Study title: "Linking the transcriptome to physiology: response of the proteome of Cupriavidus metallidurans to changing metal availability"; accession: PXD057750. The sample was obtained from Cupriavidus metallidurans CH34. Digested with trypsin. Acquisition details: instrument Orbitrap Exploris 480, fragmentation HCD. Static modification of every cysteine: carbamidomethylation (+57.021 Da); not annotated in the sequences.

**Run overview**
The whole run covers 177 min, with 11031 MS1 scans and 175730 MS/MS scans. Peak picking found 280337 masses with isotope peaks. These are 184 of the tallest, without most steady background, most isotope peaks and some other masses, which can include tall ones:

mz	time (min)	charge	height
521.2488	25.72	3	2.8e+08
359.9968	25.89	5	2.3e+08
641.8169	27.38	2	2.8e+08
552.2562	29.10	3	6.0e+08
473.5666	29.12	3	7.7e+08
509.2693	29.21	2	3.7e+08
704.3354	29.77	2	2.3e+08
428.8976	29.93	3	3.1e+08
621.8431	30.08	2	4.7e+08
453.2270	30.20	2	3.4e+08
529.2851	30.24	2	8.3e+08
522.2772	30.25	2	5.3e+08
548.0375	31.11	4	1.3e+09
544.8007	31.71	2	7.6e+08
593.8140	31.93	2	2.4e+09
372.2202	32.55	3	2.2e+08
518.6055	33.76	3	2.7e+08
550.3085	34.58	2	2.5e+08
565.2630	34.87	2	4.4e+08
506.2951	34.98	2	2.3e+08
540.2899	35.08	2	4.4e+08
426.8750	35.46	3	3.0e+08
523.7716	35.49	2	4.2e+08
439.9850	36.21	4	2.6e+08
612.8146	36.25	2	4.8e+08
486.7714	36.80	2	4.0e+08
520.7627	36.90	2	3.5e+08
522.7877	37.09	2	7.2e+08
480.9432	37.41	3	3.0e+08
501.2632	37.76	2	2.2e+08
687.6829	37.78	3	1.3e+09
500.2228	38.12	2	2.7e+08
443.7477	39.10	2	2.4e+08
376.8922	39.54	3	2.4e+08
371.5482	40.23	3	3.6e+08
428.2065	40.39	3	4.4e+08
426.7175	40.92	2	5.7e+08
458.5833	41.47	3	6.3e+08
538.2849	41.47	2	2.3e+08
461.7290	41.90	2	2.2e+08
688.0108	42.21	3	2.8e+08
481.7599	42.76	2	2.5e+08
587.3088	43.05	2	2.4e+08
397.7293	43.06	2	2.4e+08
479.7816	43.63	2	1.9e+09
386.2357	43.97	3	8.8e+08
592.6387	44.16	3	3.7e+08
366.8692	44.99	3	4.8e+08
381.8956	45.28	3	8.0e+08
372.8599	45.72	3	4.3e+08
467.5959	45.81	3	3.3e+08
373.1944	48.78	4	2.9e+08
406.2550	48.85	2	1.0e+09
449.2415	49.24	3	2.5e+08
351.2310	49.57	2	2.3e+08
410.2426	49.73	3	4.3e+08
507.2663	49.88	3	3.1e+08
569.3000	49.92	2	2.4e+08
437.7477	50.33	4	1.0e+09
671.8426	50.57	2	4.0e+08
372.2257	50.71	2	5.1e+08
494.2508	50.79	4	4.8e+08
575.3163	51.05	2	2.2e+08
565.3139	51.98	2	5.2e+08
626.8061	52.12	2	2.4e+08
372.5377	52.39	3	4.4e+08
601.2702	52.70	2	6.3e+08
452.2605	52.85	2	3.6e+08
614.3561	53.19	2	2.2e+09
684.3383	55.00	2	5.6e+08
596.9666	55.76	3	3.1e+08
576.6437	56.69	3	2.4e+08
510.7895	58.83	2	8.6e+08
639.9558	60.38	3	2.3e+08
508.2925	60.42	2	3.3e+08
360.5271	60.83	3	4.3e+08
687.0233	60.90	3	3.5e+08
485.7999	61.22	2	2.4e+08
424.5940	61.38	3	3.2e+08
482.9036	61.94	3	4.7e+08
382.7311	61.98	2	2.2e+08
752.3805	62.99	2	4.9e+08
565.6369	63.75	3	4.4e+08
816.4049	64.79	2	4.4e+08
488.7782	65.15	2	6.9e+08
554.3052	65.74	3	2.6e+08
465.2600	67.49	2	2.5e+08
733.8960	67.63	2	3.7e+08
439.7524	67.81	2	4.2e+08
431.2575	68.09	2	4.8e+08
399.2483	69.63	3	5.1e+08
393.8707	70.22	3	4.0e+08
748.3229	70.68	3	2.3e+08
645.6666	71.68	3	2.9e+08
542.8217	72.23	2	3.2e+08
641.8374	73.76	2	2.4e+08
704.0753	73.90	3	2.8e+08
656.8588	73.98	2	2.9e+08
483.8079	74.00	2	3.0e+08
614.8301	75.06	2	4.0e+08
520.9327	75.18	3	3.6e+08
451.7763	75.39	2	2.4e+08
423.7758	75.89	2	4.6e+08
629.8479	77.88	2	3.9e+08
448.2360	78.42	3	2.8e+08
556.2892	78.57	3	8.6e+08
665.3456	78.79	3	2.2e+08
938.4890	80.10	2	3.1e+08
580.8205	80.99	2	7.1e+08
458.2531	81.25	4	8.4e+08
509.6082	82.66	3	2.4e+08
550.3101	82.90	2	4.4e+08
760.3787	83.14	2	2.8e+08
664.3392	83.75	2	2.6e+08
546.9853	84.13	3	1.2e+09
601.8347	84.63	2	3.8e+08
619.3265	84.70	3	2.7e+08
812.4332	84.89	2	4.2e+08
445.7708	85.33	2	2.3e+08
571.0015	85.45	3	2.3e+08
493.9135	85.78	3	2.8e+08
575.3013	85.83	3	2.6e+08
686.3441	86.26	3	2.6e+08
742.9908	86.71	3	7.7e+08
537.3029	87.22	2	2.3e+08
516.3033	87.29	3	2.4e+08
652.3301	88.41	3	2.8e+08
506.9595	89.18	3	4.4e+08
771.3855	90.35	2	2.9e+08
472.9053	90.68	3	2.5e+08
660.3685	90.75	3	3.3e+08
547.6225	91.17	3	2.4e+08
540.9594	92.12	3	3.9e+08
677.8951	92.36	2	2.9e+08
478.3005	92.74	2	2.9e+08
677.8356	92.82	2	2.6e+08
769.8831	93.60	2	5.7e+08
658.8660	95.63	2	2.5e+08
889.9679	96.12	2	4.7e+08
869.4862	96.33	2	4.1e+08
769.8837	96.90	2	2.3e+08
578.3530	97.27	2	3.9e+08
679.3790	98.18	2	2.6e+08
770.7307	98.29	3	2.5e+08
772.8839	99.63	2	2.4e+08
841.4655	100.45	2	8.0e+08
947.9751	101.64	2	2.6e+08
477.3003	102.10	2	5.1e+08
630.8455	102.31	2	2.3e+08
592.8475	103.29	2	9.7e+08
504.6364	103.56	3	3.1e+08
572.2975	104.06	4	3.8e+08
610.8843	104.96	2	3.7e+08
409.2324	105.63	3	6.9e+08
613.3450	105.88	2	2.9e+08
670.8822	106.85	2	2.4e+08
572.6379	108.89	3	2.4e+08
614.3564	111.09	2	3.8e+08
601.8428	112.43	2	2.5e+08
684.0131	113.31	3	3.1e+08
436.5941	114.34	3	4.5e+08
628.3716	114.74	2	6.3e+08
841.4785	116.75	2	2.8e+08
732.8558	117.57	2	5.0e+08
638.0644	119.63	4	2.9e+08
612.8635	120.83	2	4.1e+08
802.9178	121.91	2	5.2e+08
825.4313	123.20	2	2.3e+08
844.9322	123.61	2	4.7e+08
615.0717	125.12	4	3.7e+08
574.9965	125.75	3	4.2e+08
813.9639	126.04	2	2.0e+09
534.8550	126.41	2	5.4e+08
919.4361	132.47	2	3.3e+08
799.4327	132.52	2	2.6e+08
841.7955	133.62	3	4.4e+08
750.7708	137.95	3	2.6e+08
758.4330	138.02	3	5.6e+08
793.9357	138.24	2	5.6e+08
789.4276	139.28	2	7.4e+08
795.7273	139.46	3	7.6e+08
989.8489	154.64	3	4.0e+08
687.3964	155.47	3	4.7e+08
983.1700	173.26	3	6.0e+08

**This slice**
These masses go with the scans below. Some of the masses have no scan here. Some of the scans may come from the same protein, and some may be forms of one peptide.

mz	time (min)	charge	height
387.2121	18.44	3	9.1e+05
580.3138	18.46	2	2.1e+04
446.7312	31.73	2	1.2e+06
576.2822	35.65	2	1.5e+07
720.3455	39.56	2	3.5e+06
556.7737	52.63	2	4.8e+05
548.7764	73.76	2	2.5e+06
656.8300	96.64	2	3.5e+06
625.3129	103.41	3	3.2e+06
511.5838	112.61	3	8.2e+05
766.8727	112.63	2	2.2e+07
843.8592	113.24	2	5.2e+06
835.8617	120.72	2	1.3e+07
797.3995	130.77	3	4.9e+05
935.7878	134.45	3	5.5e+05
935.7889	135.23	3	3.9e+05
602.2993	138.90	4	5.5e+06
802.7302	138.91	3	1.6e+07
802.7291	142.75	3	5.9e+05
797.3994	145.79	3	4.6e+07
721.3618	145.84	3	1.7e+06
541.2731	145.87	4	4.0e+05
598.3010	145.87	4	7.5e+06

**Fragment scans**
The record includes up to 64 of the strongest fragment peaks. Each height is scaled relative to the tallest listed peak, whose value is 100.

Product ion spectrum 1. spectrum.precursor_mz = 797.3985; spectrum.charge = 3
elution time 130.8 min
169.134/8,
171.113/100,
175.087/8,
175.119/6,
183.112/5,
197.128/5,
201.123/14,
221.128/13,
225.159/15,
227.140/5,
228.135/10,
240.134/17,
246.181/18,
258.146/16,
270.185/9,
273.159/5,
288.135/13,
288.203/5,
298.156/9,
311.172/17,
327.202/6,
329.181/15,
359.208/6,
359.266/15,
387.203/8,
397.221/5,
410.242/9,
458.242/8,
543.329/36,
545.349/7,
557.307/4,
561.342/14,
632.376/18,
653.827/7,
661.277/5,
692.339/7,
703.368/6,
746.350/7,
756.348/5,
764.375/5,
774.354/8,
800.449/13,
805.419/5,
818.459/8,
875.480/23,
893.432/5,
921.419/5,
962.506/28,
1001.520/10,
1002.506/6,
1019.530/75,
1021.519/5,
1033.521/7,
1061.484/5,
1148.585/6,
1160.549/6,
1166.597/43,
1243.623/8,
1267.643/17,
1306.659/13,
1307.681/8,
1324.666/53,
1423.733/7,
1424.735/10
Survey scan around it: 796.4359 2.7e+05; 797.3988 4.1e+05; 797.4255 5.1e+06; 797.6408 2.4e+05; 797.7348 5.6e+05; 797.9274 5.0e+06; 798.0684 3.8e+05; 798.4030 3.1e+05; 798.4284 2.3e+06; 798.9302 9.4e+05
Fragment annotation: y1 at 175.119; y6 at 692.339; y7 at 805.419; y11 at 1243.623; y9-H2O at 1021.519; y12-H2O at 1324.666; b9-H2O at 893.432; a2 at 201.123
Call: DIPVEQAASHVFGYAIGLDMTR
Assignment confidence: 60%

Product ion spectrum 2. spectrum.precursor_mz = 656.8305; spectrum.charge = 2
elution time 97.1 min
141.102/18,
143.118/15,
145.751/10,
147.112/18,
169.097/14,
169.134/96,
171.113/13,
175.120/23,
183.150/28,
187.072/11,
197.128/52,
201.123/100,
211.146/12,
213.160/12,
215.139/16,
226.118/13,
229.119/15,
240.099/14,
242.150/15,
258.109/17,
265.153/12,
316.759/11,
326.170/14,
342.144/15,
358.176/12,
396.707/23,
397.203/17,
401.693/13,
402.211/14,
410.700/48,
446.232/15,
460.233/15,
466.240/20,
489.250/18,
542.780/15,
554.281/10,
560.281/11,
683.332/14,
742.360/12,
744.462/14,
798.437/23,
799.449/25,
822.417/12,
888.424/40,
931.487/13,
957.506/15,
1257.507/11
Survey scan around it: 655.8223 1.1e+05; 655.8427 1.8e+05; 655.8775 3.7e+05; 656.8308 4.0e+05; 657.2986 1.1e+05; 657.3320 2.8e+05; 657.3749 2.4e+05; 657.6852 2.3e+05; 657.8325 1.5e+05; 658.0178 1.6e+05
Fragment annotation: y2 at 265.153; y3 at 402.211; y4 at 489.250; y5 at 560.281; y8 at 888.424; y10++ at 542.780; b2 at 229.119; b3 at 326.170; b5 at 554.281; y7-NH3 at 742.360; a2 at 201.123
Call: DIPVEQAASHVF
Assignment confidence: 99%

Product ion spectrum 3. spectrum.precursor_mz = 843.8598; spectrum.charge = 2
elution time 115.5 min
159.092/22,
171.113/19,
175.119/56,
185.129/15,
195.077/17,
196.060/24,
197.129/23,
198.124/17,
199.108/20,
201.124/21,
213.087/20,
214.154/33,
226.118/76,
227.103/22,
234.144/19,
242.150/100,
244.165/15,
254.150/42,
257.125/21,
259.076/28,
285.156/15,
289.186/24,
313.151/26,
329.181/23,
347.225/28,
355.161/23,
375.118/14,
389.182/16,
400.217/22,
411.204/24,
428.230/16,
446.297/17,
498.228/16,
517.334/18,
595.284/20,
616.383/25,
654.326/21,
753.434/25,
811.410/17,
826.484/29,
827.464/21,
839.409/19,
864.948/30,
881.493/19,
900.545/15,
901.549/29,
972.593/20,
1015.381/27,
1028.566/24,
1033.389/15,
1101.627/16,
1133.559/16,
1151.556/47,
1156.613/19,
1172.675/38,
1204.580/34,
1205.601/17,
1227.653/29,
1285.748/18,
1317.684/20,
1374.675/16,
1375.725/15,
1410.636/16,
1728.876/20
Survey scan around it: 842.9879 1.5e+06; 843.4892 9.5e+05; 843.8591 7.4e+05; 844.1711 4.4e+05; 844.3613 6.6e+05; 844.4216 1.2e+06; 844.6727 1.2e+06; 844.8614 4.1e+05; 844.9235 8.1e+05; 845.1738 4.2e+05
Fragment annotation: y2 at 313.151; y5 at 654.326; y9 at 1151.556; y12 at 1410.636; b9 at 1033.389; y9-H2O at 1133.559; b2-CH4SO at 213.087; b2-H2O at 259.076; b9-H2O at 1015.381
Call: EM[Oxidation]GSDPDREPPFFF
Assignment confidence: 60%

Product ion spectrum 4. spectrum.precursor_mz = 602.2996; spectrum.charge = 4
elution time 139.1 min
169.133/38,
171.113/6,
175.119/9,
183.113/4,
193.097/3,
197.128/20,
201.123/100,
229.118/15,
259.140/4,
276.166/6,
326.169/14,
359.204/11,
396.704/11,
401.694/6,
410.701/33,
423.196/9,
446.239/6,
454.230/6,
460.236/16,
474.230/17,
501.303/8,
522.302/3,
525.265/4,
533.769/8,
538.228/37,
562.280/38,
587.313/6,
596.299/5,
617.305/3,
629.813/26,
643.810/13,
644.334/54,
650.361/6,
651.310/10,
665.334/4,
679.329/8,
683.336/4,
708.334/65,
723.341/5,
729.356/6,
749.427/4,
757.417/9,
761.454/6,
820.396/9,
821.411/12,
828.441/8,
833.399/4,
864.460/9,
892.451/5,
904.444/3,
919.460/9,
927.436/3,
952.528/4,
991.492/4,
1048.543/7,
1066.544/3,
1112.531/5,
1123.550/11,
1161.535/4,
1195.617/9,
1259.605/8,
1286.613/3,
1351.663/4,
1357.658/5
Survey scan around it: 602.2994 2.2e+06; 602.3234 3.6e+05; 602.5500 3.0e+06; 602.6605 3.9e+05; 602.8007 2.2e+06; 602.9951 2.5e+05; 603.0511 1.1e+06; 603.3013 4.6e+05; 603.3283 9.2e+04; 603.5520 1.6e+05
Fragment annotation: y1 at 175.119; y2 at 276.166; y3 at 423.196; y4 at 538.228; y5 at 651.310; y6 at 708.334; y7 at 821.411; y8 at 892.451; y10 at 1112.531; y11 at 1259.605; b2 at 229.118; b3 at 326.169; b13 at 1351.663; y2-NH3 at 259.140; y3-CH4SO at 359.204; y4-CH4SO at 474.230; y5-CH4SO at 587.313; y6-CH4SO at 644.334; y7-CH4SO at 757.417; y10-CH4SO at 1048.543; a2 at 201.123; internal PVEQ at 454.230; internal PVEQA at 525.265; internal PVEQAA at 596.299
Call: DIPVEQAASHVFGYAIGLDM[Oxidation]TR
Assignment confidence: 99%

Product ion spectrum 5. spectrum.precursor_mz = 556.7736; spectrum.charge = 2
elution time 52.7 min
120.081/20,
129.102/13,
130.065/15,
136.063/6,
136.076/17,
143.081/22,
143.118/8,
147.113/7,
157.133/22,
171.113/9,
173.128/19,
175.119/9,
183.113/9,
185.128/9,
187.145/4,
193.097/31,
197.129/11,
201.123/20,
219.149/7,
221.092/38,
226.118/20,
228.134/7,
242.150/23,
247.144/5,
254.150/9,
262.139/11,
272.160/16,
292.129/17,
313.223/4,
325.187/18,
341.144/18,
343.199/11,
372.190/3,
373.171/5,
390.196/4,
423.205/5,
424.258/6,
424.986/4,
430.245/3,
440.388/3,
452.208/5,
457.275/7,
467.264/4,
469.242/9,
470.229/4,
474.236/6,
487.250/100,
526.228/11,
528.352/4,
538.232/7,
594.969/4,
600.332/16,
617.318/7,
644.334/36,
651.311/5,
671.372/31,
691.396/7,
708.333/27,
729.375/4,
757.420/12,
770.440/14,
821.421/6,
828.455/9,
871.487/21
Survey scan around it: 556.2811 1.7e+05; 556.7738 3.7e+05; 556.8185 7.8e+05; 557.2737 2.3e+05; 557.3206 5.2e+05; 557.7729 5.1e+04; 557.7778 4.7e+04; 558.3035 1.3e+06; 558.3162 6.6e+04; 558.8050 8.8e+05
Relative to scan 4, the neutral mass is about 1293.64 Da lighter. Shared peaks include that scan's y1, y3, y4, y5, y6 and y7.
Fragment annotation: y1 at 175.119; y3 at 423.205; y4 at 538.232; y5 at 651.311; y6 at 708.333; y7 at 821.421; b2 at 221.092; b3 at 292.129; y6-CH4SO at 644.334; y7-CH4SO at 757.420; y8-CH4SO at 828.455; a2 at 193.097; Y immonium at 136.076
Call: GYAIGLDM[Oxidation]TR
Assignment confidence: 99%

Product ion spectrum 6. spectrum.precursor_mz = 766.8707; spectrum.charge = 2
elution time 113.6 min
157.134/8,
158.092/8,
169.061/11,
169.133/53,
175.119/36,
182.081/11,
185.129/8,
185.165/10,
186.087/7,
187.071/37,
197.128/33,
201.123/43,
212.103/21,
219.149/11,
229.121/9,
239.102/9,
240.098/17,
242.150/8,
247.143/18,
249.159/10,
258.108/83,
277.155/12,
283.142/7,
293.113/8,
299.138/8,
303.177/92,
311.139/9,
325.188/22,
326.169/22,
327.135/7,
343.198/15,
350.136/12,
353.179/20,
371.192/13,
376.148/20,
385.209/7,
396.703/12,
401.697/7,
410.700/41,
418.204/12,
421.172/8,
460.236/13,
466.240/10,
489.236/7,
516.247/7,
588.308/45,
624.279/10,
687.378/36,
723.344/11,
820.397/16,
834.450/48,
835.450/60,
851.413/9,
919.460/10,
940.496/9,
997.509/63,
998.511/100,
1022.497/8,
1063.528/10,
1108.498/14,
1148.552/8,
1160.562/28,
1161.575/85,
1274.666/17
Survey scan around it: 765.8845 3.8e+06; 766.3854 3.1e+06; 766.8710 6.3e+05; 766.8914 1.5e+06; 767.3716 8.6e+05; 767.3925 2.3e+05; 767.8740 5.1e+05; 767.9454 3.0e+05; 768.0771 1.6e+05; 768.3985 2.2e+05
Relative to scan 2, this peptide measures about 220.08 Da heavier. Recurring here: that scan's b2 and b3. Moved by the same mass: that scan's y8 to 1108.498 (y10 here).
Fragment annotation: y1 at 182.081; y2 at 239.102; y8 at 851.413; y10 at 1108.498; b2 at 229.121; b3 at 326.169; b10-NH3++ at 516.247; a2 at 201.123
Call: DIPVEQAASHVFGY
Assignment confidence: 50%

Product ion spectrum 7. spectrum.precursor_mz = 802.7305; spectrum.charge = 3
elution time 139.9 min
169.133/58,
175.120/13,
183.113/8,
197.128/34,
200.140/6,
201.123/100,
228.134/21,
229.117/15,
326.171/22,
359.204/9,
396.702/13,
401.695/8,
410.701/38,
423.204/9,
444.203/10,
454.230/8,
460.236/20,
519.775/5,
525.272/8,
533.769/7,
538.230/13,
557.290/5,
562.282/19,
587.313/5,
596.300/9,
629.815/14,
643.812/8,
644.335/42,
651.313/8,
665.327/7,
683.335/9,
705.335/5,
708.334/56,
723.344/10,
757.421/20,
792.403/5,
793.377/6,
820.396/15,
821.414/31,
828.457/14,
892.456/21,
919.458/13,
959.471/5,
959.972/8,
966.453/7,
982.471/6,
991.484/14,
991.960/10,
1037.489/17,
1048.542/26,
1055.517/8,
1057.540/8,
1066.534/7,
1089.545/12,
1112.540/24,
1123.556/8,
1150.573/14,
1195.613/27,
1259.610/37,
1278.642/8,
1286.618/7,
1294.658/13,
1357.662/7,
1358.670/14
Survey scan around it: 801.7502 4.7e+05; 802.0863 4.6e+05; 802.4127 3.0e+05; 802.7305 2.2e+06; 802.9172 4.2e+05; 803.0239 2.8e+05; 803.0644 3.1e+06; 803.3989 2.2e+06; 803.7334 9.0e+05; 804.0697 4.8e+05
The same neutral mass as scan 4, at another charge. The peaks in common include that scan's y3, y4, y5, y6, y7, y8, y10 and y11.
Fragment annotation: y1 at 175.120; y3 at 423.204; y4 at 538.230; y5 at 651.313; y6 at 708.334; y7 at 821.414; y8 at 892.456; y9 at 1055.517; y10 at 1112.540; y11 at 1259.610; y12 at 1358.670; y18++ at 991.484; y20++ at 1089.545; b2 at 229.117; b3 at 326.171; b12 at 1294.658; b15++ at 793.377; y3-CH4SO at 359.204; y5-CH4SO at 587.313; y6-CH4SO at 644.335; y7-CH4SO at 757.421; y8-CH4SO at 828.457; y9-H2O at 1037.489; y10-CH4SO at 1048.542; y11-CH4SO at 1195.613; y18-CH4SO++ at 959.471; y18-H2O++ at 982.471; y20-CH4SO++ at 1057.540; b6-NH3 at 665.327; a2 at 201.123; internal PV-CO at 169.133; internal PV at 197.128; internal PVEQ at 454.230; internal PVEQAA at 596.300; y18-CH4SO++ isotope at 959.972
Call: DIPVEQAASHVFGYAIGLDM[Oxidation]TR
Assignment confidence: 99%

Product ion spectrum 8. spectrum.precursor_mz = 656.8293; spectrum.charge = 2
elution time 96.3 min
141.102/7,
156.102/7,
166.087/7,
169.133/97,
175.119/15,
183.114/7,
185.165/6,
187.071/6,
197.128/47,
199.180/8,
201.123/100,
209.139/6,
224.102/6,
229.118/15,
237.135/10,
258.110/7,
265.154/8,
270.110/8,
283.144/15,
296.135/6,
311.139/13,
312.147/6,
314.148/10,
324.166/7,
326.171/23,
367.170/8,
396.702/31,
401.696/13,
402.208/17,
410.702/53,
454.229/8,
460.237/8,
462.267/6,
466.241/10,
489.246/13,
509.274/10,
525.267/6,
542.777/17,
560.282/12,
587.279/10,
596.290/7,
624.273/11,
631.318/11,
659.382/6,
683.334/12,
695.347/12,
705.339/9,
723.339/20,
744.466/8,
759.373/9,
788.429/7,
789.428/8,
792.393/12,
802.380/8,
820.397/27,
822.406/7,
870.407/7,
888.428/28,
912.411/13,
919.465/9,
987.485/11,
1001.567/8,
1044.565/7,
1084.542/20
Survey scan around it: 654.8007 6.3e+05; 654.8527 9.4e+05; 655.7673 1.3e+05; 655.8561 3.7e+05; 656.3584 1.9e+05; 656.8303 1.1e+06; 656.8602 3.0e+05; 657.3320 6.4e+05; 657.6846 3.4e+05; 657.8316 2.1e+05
Same precursor as scan 2. Shared peaks include that scan's b2, b3, y2, y3, y4, y5, y8 and y10++.
Fragment annotation: y1 at 166.087; y2 at 265.154; y3 at 402.208; y4 at 489.246; y5 at 560.282; y6 at 631.318; y7 at 759.373; y8 at 888.428; y9 at 987.485; y10 at 1084.542; y10++ at 542.777; b2 at 229.118; b3 at 326.171; y8-H2O at 870.407; a2 at 201.123; internal ASH at 296.135; internal SHV at 324.166; internal AASH at 367.170; internal PVEQ at 454.229; internal PVEQA at 525.267
Call: DIPVEQAASHVF
Assignment confidence: 99%

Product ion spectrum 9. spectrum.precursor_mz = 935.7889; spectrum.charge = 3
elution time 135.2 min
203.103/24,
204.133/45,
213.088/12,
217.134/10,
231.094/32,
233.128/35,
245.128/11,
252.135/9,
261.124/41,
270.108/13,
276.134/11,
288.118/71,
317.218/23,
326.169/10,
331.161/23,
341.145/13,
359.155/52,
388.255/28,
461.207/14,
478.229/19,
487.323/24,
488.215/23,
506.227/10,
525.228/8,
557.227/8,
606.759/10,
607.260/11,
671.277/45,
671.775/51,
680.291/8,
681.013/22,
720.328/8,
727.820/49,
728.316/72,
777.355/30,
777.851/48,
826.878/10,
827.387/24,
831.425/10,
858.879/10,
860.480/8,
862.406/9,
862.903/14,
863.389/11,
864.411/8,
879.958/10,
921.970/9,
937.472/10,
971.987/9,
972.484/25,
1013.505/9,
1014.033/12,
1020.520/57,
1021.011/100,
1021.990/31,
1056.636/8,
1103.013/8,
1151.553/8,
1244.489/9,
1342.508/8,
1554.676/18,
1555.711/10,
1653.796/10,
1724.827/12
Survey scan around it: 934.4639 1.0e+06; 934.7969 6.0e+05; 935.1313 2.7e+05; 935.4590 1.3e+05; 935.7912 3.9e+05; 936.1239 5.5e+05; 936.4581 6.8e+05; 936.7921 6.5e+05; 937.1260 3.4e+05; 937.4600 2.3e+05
Fragment annotation: y2 at 204.133; y3 at 317.218; y4 at 388.255; y5 at 487.323; y10 at 1056.636; y18++ at 971.987; y19++ at 1020.520; b2 at 231.094; b3 at 288.118; b4 at 359.155; b5 at 506.227; b8 at 863.389; b2-H2O at 213.088; b3-H2O at 270.108; b4-H2O at 341.145; b5-H2O at 488.215; a2 at 203.103; a4 at 331.161; a5 at 478.229; internal PPG at 252.135; internal GAF at 276.134
Call: TEGAFPYPPGTGNCHYEVELVVAIGK
Assignment confidence: 90%

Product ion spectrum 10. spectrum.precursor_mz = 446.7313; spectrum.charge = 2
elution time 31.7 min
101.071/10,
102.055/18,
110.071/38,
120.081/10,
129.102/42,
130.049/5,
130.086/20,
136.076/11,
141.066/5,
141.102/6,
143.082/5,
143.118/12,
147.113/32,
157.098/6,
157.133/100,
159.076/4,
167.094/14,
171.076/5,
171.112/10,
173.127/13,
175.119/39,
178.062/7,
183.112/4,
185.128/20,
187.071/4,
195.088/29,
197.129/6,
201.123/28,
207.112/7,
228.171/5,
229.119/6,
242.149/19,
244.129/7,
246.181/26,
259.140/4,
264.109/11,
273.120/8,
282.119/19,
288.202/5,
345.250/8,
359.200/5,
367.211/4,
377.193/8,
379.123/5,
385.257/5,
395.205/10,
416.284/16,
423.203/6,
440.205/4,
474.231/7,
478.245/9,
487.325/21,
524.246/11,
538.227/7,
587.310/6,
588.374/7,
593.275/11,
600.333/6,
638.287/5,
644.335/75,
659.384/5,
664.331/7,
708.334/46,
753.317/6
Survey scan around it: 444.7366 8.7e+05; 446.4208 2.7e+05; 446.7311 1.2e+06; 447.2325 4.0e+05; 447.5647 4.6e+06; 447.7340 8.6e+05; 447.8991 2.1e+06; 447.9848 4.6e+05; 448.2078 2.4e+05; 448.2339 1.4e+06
Relative to scan 5, this peptide measures about 220.08 Da lighter. The peaks in common include scan 5's y1, y3, y4 and y6.
Fragment annotation: y1 at 175.119; y3 at 423.203; y4 at 538.227; y6 at 708.334; b2 at 185.128; b3 at 242.149; y2-NH3 at 259.140; y3-CH4SO at 359.200; y4-CH4SO at 474.231; y5-CH4SO at 587.310; y6-CH4SO at 644.335; a2 at 157.133
Call: AIGLDM[Oxidation]TR
Assignment confidence: 98%

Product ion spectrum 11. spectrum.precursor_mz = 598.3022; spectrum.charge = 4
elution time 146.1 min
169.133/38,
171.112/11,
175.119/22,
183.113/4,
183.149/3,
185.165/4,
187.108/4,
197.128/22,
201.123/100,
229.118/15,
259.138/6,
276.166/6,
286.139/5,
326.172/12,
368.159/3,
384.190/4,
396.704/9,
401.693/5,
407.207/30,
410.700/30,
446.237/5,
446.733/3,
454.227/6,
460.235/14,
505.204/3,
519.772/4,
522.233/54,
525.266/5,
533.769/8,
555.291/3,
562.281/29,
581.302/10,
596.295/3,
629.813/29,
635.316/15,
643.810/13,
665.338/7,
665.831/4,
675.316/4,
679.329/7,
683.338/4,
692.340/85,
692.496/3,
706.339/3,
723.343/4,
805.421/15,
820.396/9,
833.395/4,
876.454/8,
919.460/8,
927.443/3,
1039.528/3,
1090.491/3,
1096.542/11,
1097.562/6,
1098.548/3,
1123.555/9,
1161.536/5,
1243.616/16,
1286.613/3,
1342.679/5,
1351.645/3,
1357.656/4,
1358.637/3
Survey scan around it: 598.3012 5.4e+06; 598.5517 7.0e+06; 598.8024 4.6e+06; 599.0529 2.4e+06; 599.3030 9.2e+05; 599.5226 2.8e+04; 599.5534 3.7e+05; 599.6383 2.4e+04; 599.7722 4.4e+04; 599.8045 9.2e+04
Against scan 4, the neutral mass is about 15.99 Da lighter. The peaks in common include that scan's b2, b3, b13, y1 and y2. Moved by the same mass: scan 4's y3 to 407.207, y4 to 522.233, y5 to 635.316, y6 to 692.340, y7 to 805.421.
Fragment annotation: y1 at 175.119; y2 at 276.166; y3 at 407.207; y4 at 522.233; y5 at 635.316; y6 at 692.340; y7 at 805.421; y8 at 876.454; y9 at 1039.528; y10 at 1096.542; y11 at 1243.616; y12 at 1342.679; b2 at 229.118; b3 at 326.172; b13 at 1351.645; y2-NH3 at 259.138; y4-NH3 at 505.204; y6-NH3 at 675.316; a2 at 201.123; internal PV-CO at 169.133; internal IG at 171.112; internal PV at 197.128; internal GLD at 286.139; internal FGY at 368.159; internal PVEQ at 454.227; internal PVEQA at 525.266
Call: DIPVEQAASHVFGYAIGLDMTR
Assignment confidence: 99%

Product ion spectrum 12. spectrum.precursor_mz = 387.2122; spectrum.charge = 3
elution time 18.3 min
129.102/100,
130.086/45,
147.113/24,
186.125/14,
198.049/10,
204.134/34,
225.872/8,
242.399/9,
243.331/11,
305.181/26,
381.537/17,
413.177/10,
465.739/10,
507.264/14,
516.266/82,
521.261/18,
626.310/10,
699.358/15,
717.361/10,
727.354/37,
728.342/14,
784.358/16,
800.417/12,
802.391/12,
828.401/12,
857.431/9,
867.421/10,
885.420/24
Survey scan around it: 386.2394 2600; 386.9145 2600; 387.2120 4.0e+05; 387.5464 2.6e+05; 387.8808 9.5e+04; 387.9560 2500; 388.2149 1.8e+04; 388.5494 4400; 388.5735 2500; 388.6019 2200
Fragment annotation: y1 at 147.113; y2 at 204.134; y3 at 305.181; y6 at 717.361; y8++ at 465.739; y9++ at 516.266; b9++ at 507.264; y1-H2O at 129.102; y1-NH3 at 130.086; y2-H2O at 186.125; y6-H2O at 699.358; p-NH3+++ at 381.537
Call: KTGRPWETGK
Assignment confidence: 99%

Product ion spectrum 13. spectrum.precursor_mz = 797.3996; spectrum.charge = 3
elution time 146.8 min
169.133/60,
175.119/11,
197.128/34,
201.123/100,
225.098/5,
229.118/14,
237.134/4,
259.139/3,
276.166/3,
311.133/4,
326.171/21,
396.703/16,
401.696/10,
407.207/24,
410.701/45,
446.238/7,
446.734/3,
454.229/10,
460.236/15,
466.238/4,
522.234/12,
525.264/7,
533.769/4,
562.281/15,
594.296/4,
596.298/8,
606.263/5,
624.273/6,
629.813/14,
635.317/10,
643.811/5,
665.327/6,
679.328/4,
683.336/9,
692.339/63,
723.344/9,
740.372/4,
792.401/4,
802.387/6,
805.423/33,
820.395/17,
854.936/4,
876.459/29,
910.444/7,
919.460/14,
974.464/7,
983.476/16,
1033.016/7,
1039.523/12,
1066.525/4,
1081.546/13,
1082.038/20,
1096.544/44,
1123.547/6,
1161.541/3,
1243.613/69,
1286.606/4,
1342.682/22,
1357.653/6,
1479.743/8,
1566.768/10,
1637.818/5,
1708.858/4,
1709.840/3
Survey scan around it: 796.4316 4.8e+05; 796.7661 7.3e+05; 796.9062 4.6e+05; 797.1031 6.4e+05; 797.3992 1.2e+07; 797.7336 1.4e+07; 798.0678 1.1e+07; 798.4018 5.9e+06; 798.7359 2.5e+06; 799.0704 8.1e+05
The same neutral mass as scan 11, in a different charge state. Shared peaks include that scan's y5, y6, y7, y8, y9, y10, y11 and y12.
Fragment annotation: y1 at 175.119; y2 at 276.166; y3 at 407.207; y4 at 522.234; y5 at 635.317; y6 at 692.339; y7 at 805.423; y8 at 876.459; y9 at 1039.523; y10 at 1096.544; y11 at 1243.613; y12 at 1342.682; y13 at 1479.743; y13++ at 740.372; y14 at 1566.768; y15 at 1637.818; y16 at 1708.858; y18++ at 983.476; y19++ at 1033.016; y20++ at 1081.546; b2 at 229.118; b3 at 326.171; y2-NH3 at 259.139; y17-NH3++ at 910.444; y18-H2O++ at 974.464; a2 at 201.123; internal PV-CO at 169.133; internal PV at 197.128; internal SH at 225.098; internal HV at 237.134; internal PVEQ at 454.229; internal PVEQA at 525.264
Call: DIPVEQAASHVFGYAIGLDMTR
Assignment confidence: 99%

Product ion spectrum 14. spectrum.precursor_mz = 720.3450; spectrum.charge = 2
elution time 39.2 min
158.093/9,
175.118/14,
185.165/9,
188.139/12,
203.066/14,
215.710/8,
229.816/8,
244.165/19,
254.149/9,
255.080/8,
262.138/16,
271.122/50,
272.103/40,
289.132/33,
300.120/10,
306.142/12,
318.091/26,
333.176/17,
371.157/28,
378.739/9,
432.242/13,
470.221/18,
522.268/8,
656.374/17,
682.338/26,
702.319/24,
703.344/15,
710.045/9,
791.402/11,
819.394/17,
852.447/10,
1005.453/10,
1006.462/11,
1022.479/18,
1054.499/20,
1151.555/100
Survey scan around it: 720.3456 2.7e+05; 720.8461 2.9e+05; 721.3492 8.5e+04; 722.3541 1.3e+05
Fragment annotation: y2 at 262.138; y3 at 333.176; y4 at 432.242; y6 at 682.338; y8 at 852.447; y10 at 1054.499; y11 at 1151.555; b2 at 289.132; b2-H2O at 271.122; b2-NH3 at 272.103; internal SD at 203.066; internal PSD at 300.120; internal PSDA at 371.157; internal PSDAV at 470.221
Call: CKPSDAVSYVADK
Assignment confidence: 99%

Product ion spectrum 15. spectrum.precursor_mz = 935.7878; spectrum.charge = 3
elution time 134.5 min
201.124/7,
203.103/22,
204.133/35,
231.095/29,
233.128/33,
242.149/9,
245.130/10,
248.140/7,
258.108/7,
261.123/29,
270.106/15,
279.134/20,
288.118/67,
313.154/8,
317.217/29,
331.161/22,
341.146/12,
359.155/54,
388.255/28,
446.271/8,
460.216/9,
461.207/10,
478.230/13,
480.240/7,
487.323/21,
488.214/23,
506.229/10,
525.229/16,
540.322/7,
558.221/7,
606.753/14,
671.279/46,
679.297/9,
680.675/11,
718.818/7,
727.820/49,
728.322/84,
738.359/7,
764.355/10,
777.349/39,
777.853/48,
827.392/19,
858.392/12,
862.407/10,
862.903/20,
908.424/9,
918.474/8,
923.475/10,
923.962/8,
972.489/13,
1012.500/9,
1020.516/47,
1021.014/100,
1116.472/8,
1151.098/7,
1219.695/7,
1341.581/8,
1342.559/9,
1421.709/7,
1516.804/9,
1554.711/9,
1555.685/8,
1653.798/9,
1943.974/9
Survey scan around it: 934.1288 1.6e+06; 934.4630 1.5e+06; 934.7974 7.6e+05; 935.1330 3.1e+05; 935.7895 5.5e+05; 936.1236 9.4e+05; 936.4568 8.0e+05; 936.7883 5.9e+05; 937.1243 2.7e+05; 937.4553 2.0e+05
Same precursor as scan 9. The peaks in common include that scan's b3, b4, b5, y2, y3, y4, y5 and y19++.
Fragment annotation: y2 at 204.133; y3 at 317.217; y4 at 388.255; y5 at 487.323; y11 at 1219.695; y13 at 1516.804; y17++ at 923.475; y19++ at 1020.516; b2 at 231.095; b3 at 288.118; b4 at 359.155; b5 at 506.229; b3-H2O at 270.106; b4-H2O at 341.146; b5-H2O at 488.214; a2 at 203.103; a4 at 331.161; a5 at 478.230; internal AIG at 242.149; internal EGA at 258.108; y19++ isotope at 1021.014
Call: TEGAFPYPPGTGNCHYEVELVVAIGK
Assignment confidence: 90%

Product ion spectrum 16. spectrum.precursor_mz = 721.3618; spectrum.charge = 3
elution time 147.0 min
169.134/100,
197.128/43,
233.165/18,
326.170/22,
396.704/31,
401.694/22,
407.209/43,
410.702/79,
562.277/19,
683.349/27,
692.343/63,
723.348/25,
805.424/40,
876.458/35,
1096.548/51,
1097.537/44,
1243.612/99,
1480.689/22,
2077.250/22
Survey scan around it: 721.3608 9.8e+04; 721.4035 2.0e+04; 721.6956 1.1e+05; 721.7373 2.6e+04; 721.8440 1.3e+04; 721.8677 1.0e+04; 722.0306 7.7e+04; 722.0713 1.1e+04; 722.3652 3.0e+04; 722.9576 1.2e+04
Relative to scan 13, this peptide measures about 228.11 Da lighter. Shared peaks include scan 13's y3, y6, y7, y8, y10 and y11.
Fragment annotation: y3 at 407.209; y6 at 692.343; y7 at 805.424; y8 at 876.458; y10 at 1096.548; y11 at 1243.612; b2 at 197.128; b3 at 326.170; b7 at 683.349; b8++ at 410.702; b11++ at 562.277; b8-H2O++ at 401.694; a2 at 169.134
Call: PVEQAASHVFGYAIGLDMTR
Assignment confidence: 99%

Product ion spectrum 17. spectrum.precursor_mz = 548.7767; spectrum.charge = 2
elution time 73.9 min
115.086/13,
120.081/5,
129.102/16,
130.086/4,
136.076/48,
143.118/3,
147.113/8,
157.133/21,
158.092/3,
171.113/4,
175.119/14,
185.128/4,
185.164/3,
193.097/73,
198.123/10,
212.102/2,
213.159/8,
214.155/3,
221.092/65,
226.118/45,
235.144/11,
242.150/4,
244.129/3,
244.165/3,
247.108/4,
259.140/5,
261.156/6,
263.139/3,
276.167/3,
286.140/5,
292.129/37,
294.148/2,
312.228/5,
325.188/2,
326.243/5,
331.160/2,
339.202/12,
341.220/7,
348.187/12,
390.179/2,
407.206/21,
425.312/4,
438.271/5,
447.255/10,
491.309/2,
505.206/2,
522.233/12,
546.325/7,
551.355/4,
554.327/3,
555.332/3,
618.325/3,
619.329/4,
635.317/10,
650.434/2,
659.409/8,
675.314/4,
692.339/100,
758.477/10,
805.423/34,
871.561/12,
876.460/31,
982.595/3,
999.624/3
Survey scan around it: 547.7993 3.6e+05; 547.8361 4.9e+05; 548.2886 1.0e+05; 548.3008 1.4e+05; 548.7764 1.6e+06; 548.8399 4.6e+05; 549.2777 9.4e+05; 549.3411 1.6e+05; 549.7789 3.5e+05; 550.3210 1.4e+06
Relative to scan 5, this peptide measures about 15.99 Da lighter. Recurring here: scan 5's b2, b3 and y1. Shifted by that mass: that scan's y3 to 407.206, y4 to 522.233, y5 to 635.317, y6 to 692.339, y7 to 805.423.
Fragment annotation: y1 at 175.119; y2 at 276.167; y3 at 407.206; y4 at 522.233; y5 at 635.317; y6 at 692.339; y7 at 805.423; y8 at 876.460; b2 at 221.092; b3 at 292.129; y1-NH3 at 158.092; y2-NH3 at 259.140; y3-NH3 at 390.179; y4-NH3 at 505.206; y6-NH3 at 675.314; a2 at 193.097; internal IG-CO at 143.118; internal AI-CO at 157.133; internal IG at 171.113; internal AI at 185.128; internal AIG at 242.150; internal GLD at 286.140; Y immonium at 136.076
Call: GYAIGLDMTR
Assignment confidence: 99%

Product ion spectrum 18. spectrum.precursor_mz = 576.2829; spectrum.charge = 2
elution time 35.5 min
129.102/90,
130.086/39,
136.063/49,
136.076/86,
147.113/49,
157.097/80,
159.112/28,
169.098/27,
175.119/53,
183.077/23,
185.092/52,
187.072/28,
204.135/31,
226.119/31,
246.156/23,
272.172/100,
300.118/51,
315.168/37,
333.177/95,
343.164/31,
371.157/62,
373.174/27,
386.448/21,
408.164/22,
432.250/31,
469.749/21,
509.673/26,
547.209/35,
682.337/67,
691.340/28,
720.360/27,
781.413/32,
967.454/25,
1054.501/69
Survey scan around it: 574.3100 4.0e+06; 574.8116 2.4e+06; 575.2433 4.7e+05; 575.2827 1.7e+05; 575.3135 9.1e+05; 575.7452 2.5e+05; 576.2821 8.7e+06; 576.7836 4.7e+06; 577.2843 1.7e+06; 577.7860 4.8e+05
Against scan 14, the neutral mass is about 288.12 Da lighter. The peaks in common include scan 14's y3, y4, y6 and y10.
Fragment annotation: y1 at 147.113; y3 at 333.177; y4 at 432.250; y6 at 682.337; y7 at 781.413; y9 at 967.454; y10 at 1054.501; b2 at 185.092; b3 at 300.118; b4 at 371.157; y1-H2O at 129.102; y1-NH3 at 130.086; y3-H2O at 315.168; a2 at 157.097; a4 at 343.164; internal DA at 187.072; internal SDAV at 373.174; Y immonium at 136.076
Call: PSDAVSYVADK
Assignment confidence: 99%

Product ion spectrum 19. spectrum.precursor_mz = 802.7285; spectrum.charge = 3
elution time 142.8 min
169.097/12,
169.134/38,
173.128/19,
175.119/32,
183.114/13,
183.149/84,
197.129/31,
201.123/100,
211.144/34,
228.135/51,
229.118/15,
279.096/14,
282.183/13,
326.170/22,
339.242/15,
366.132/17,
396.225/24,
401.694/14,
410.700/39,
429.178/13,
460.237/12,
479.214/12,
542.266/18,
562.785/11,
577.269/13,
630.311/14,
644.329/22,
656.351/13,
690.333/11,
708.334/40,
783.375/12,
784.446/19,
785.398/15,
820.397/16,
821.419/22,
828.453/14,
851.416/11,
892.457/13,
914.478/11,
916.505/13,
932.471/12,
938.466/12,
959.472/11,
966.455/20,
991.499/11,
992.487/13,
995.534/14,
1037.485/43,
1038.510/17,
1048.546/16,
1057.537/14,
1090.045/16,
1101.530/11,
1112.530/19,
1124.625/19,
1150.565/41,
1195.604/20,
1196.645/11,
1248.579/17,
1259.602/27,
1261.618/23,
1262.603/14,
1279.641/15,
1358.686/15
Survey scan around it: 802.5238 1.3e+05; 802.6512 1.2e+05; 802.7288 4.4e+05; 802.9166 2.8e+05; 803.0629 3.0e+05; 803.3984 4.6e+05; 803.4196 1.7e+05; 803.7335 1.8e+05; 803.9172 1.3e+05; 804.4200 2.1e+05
The same neutral mass as scan 4, in a different charge state, but 4 min later. The peaks in common include scan 4's b2, b3, y1, y6, y7, y8, y10 and y11.
Fragment annotation: y1 at 175.119; y6 at 708.334; y7 at 821.419; y8 at 892.457; y10 at 1112.530; y11 at 1259.602; y11++ at 630.311; y12 at 1358.686; b2 at 229.118; b3 at 326.170; b19++ at 992.487; y6-H2O at 690.333; y8-CH4SO at 828.453; y9-NH3 at 1038.510; y10-CH4SO at 1048.546; y11-CH4SO at 1195.604; y14-NH3++ at 783.375; a2 at 201.123
Call: DIPVEQAASHVFGYAIGLDM[Oxidation]TR
Assignment confidence: 90%

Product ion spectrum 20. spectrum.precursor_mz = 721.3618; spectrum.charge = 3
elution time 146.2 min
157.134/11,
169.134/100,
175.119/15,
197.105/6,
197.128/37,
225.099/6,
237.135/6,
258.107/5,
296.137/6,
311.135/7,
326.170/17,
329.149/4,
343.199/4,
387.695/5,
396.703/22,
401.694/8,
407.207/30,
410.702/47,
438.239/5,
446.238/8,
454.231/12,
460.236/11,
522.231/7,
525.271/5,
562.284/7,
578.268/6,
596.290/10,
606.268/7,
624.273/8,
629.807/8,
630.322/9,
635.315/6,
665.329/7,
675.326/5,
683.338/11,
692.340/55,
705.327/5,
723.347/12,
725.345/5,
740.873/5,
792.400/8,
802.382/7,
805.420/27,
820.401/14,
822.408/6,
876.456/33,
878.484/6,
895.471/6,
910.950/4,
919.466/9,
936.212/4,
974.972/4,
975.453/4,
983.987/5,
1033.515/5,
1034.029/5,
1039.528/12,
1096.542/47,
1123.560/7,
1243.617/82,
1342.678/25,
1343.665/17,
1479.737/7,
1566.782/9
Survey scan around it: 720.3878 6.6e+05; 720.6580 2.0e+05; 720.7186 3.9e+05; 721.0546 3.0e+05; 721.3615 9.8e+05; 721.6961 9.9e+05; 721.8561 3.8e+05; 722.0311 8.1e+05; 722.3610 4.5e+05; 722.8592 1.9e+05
The same precursor as scan 16. Shared peaks include that scan's b8++, b11++, y3, y6, y7, y8, y10 and y11.
Fragment annotation: y1 at 175.119; y3 at 407.207; y4 at 522.231; y5 at 635.315; y6 at 692.340; y7 at 805.420; y8 at 876.456; y9 at 1039.528; y10 at 1096.542; y11 at 1243.617; y12 at 1342.678; y13 at 1479.737; y14 at 1566.782; b2 at 197.128; b3 at 326.170; b4 at 454.231; b5 at 525.271; b7 at 683.338; b8 at 820.401; b8++ at 410.702; b9 at 919.466; b9++ at 460.236; b11 at 1123.560; b11++ at 562.284; y6-NH3 at 675.326; y18-NH3++ at 974.972; b7-H2O at 665.329; b8-H2O at 802.382; b8-H2O++ at 401.694; a2 at 169.134; a8 at 792.400; internal SH-CO at 197.105; internal SH at 225.099; internal HV at 237.135; internal EQ at 258.107; internal ASH at 296.137; internal EQA-H2O at 311.135; internal EQA at 329.149
Call: PVEQAASHVFGYAIGLDMTR
Assignment confidence: 99%

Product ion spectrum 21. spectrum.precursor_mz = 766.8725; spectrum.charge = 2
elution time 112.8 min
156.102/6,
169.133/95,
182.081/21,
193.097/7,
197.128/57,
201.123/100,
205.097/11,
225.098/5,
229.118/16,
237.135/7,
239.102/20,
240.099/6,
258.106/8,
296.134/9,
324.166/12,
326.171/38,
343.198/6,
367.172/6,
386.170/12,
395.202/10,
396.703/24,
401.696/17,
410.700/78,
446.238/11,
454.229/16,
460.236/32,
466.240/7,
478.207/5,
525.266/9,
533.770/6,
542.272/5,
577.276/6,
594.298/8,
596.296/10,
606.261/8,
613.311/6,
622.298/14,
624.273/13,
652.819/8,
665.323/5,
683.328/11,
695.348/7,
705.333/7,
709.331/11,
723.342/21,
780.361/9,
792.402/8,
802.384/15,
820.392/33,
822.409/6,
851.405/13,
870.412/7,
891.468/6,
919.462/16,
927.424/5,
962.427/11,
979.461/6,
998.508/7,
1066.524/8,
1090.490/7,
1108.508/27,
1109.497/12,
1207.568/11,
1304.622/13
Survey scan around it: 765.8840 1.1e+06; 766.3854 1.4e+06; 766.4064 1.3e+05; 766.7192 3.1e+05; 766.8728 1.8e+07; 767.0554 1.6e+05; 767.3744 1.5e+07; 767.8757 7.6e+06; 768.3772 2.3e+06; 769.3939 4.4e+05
Relative to scan 2, this peptide measures about 220.08 Da heavier. Shared peaks include scan 2's b2 and b3. Shifted by that mass, divided by the ion's charge: scan 2's y3 to 622.298 (y5 here), y4 to 709.331 (y6 here), y5 to 780.361 (y7 here), y8 to 1108.508 (y10 here), y10++ to 652.819 (y12++ here).
Fragment annotation: y1 at 182.081; y2 at 239.102; y3 at 386.170; y5 at 622.298; y6 at 709.331; y7 at 780.361; y8 at 851.405; y9 at 979.461; y10 at 1108.508; y11 at 1207.568; y12 at 1304.622; y12++ at 652.819; b2 at 229.118; b3 at 326.171; y9-NH3 at 962.427; y10-H2O at 1090.490; a2 at 201.123; internal ASH at 296.134; internal SHV at 324.166; internal AASH at 367.172; internal ASHV at 395.202; internal PVEQ at 454.229; internal PVEQA at 525.266
Call: DIPVEQAASHVFGY
Assignment confidence: 99%

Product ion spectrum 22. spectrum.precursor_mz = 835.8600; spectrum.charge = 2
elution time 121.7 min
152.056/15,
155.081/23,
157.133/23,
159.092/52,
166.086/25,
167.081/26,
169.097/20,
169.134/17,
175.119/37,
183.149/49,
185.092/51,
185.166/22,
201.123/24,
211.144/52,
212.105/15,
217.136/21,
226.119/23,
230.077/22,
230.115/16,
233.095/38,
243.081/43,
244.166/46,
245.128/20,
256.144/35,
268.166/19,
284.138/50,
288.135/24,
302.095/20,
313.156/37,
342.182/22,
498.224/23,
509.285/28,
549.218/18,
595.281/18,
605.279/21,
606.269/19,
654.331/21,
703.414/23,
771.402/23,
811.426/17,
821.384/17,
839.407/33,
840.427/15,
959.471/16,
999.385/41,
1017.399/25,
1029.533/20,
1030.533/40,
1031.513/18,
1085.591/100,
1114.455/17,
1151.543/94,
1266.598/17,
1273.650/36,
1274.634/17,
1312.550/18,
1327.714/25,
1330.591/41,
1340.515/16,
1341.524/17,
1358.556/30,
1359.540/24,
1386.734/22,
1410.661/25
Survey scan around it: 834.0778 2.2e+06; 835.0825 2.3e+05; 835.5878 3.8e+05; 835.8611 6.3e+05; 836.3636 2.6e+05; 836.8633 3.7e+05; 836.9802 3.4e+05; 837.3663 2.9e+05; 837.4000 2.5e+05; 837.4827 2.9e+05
Fragment annotation: y1 at 166.086; y2 at 313.156; y5 at 654.331; y9 at 1151.543; y10 at 1266.598; y12 at 1410.661; b9 at 1017.399; b10 at 1114.455; b12 at 1358.556; b2-H2O at 243.081; b9-H2O at 999.385; b10-NH3++ at 549.218; b12-NH3 at 1341.524; a2 at 233.095; internal PPF at 342.182
Call: EMGSDPDREPPFFF
Assignment confidence: 99%

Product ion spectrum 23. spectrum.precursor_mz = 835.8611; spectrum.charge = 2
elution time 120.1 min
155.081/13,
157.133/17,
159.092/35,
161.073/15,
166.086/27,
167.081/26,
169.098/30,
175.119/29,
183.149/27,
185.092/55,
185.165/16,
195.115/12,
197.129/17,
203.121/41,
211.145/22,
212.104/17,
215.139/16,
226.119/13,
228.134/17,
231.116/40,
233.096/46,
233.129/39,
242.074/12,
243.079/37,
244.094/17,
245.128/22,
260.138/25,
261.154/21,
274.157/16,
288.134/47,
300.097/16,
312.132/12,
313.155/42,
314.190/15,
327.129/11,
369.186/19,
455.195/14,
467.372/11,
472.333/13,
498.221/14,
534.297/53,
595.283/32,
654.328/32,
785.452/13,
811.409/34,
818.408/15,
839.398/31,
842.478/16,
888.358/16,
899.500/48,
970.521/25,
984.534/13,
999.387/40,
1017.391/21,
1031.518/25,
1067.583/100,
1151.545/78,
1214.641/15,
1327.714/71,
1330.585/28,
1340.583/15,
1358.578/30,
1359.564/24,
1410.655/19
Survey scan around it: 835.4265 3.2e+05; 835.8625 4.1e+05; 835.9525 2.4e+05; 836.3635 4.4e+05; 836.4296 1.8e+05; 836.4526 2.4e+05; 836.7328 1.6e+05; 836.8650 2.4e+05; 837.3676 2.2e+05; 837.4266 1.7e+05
The same precursor as scan 22, but 2 min earlier. Shared peaks include that scan's b9, b12, y1, y2, y5, y9 and y12.
Fragment annotation: y1 at 166.086; y2 at 313.155; y5 at 654.328; y9 at 1151.545; y12 at 1410.655; b8 at 888.358; b9 at 1017.391; b12 at 1358.578; b2-H2O at 243.079; b3-H2O at 300.097; b9-H2O at 999.387; b12-H2O at 1340.583; a2 at 233.096; internal PDR at 369.186; internal PDREP at 595.283
Call: EMGSDPDREPPFFF
Assignment confidence: 85%

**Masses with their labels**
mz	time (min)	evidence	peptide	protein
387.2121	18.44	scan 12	KTGRPWETGK	Probable 2-keto-4-pentenoate hydratase / 2-oxohepta-3-ene-1,7-dioic acid hydratase (Catechol pathway) oxidoreductase protein (Q1LRR1)
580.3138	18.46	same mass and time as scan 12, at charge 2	KTGRPWETGK	Probable 2-keto-4-pentenoate hydratase / 2-oxohepta-3-ene-1,7-dioic acid hydratase (Catechol pathway) oxidoreductase protein (Q1LRR1)
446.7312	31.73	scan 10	AIGLDM[Oxidation]TR	Probable 2-keto-4-pentenoate hydratase / 2-oxohepta-3-ene-1,7-dioic acid hydratase (Catechol pathway) oxidoreductase protein (Q1LRR1)
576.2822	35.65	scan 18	PSDAVSYVADK	Probable 2-keto-4-pentenoate hydratase / 2-oxohepta-3-ene-1,7-dioic acid hydratase (Catechol pathway) oxidoreductase protein (Q1LRR1)
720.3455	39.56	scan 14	CKPSDAVSYVADK	Probable 2-keto-4-pentenoate hydratase / 2-oxohepta-3-ene-1,7-dioic acid hydratase (Catechol pathway) oxidoreductase protein (Q1LRR1)
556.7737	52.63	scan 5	GYAIGLDM[Oxidation]TR	Probable 2-keto-4-pentenoate hydratase / 2-oxohepta-3-ene-1,7-dioic acid hydratase (Catechol pathway) oxidoreductase protein (Q1LRR1)
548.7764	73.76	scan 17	GYAIGLDMTR	Probable 2-keto-4-pentenoate hydratase / 2-oxohepta-3-ene-1,7-dioic acid hydratase (Catechol pathway) oxidoreductase protein (Q1LRR1)
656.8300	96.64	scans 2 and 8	DIPVEQAASHVF	Probable 2-keto-4-pentenoate hydratase / 2-oxohepta-3-ene-1,7-dioic acid hydratase (Catechol pathway) oxidoreductase protein (Q1LRR1)
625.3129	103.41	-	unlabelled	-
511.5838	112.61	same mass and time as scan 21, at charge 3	DIPVEQAASHVFGY	Probable 2-keto-4-pentenoate hydratase / 2-oxohepta-3-ene-1,7-dioic acid hydratase (Catechol pathway) oxidoreductase protein (Q1LRR1)
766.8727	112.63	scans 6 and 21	DIPVEQAASHVFGY	Probable 2-keto-4-pentenoate hydratase / 2-oxohepta-3-ene-1,7-dioic acid hydratase (Catechol pathway) oxidoreductase protein (Q1LRR1)
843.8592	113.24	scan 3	EM[Oxidation]GSDPDREPPFFF (uncertain)	Probable 2-keto-4-pentenoate hydratase / 2-oxohepta-3-ene-1,7-dioic acid hydratase (Catechol pathway) oxidoreductase protein (Q1LRR1), if the peptide is right
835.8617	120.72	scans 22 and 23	EMGSDPDREPPFFF	Probable 2-keto-4-pentenoate hydratase / 2-oxohepta-3-ene-1,7-dioic acid hydratase (Catechol pathway) oxidoreductase protein (Q1LRR1)
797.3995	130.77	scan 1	DIPVEQAASHVFGYAIGLDMTR (uncertain)	Probable 2-keto-4-pentenoate hydratase / 2-oxohepta-3-ene-1,7-dioic acid hydratase (Catechol pathway) oxidoreductase protein (Q1LRR1), if the peptide is right
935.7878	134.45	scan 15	TEGAFPYPPGTGNCHYEVELVVAIGK	Probable 2-keto-4-pentenoate hydratase / 2-oxohepta-3-ene-1,7-dioic acid hydratase (Catechol pathway) oxidoreductase protein (Q1LRR1)
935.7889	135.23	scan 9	TEGAFPYPPGTGNCHYEVELVVAIGK	Probable 2-keto-4-pentenoate hydratase / 2-oxohepta-3-ene-1,7-dioic acid hydratase (Catechol pathway) oxidoreductase protein (Q1LRR1)
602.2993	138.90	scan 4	DIPVEQAASHVFGYAIGLDM[Oxidation]TR	Probable 2-keto-4-pentenoate hydratase / 2-oxohepta-3-ene-1,7-dioic acid hydratase (Catechol pathway) oxidoreductase protein (Q1LRR1)
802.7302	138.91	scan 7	DIPVEQAASHVFGYAIGLDM[Oxidation]TR	Probable 2-keto-4-pentenoate hydratase / 2-oxohepta-3-ene-1,7-dioic acid hydratase (Catechol pathway) oxidoreductase protein (Q1LRR1)
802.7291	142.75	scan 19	DIPVEQAASHVFGYAIGLDM[Oxidation]TR	Probable 2-keto-4-pentenoate hydratase / 2-oxohepta-3-ene-1,7-dioic acid hydratase (Catechol pathway) oxidoreductase protein (Q1LRR1)
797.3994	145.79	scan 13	DIPVEQAASHVFGYAIGLDMTR	Probable 2-keto-4-pentenoate hydratase / 2-oxohepta-3-ene-1,7-dioic acid hydratase (Catechol pathway) oxidoreductase protein (Q1LRR1)
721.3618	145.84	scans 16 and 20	PVEQAASHVFGYAIGLDMTR	Probable 2-keto-4-pentenoate hydratase / 2-oxohepta-3-ene-1,7-dioic acid hydratase (Catechol pathway) oxidoreductase protein (Q1LRR1)
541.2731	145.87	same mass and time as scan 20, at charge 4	PVEQAASHVFGYAIGLDMTR	Probable 2-keto-4-pentenoate hydratase / 2-oxohepta-3-ene-1,7-dioic acid hydratase (Catechol pathway) oxidoreductase protein (Q1LRR1)
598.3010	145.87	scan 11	DIPVEQAASHVFGYAIGLDMTR	Probable 2-keto-4-pentenoate hydratase / 2-oxohepta-3-ene-1,7-dioic acid hydratase (Catechol pathway) oxidoreductase protein (Q1LRR1)

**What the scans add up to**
- Scans 2, 4, 5, 7, 8, 9, 10, 11, 12, 13, 14, 15, 16, 17, 18, 19, 20, 21, 22 and 23: 11 peptides of Probable 2-keto-4-pentenoate hydratase / 2-oxohepta-3-ene-1,7-dioic acid hydratase (Catechol pathway) oxidoreductase protein (Rmet_0279, Q1LRR1). These scans cover residues 74-126, 130-151 and 160-169 of its 266 residues. Scans 1, 3 and 6 may belong here too.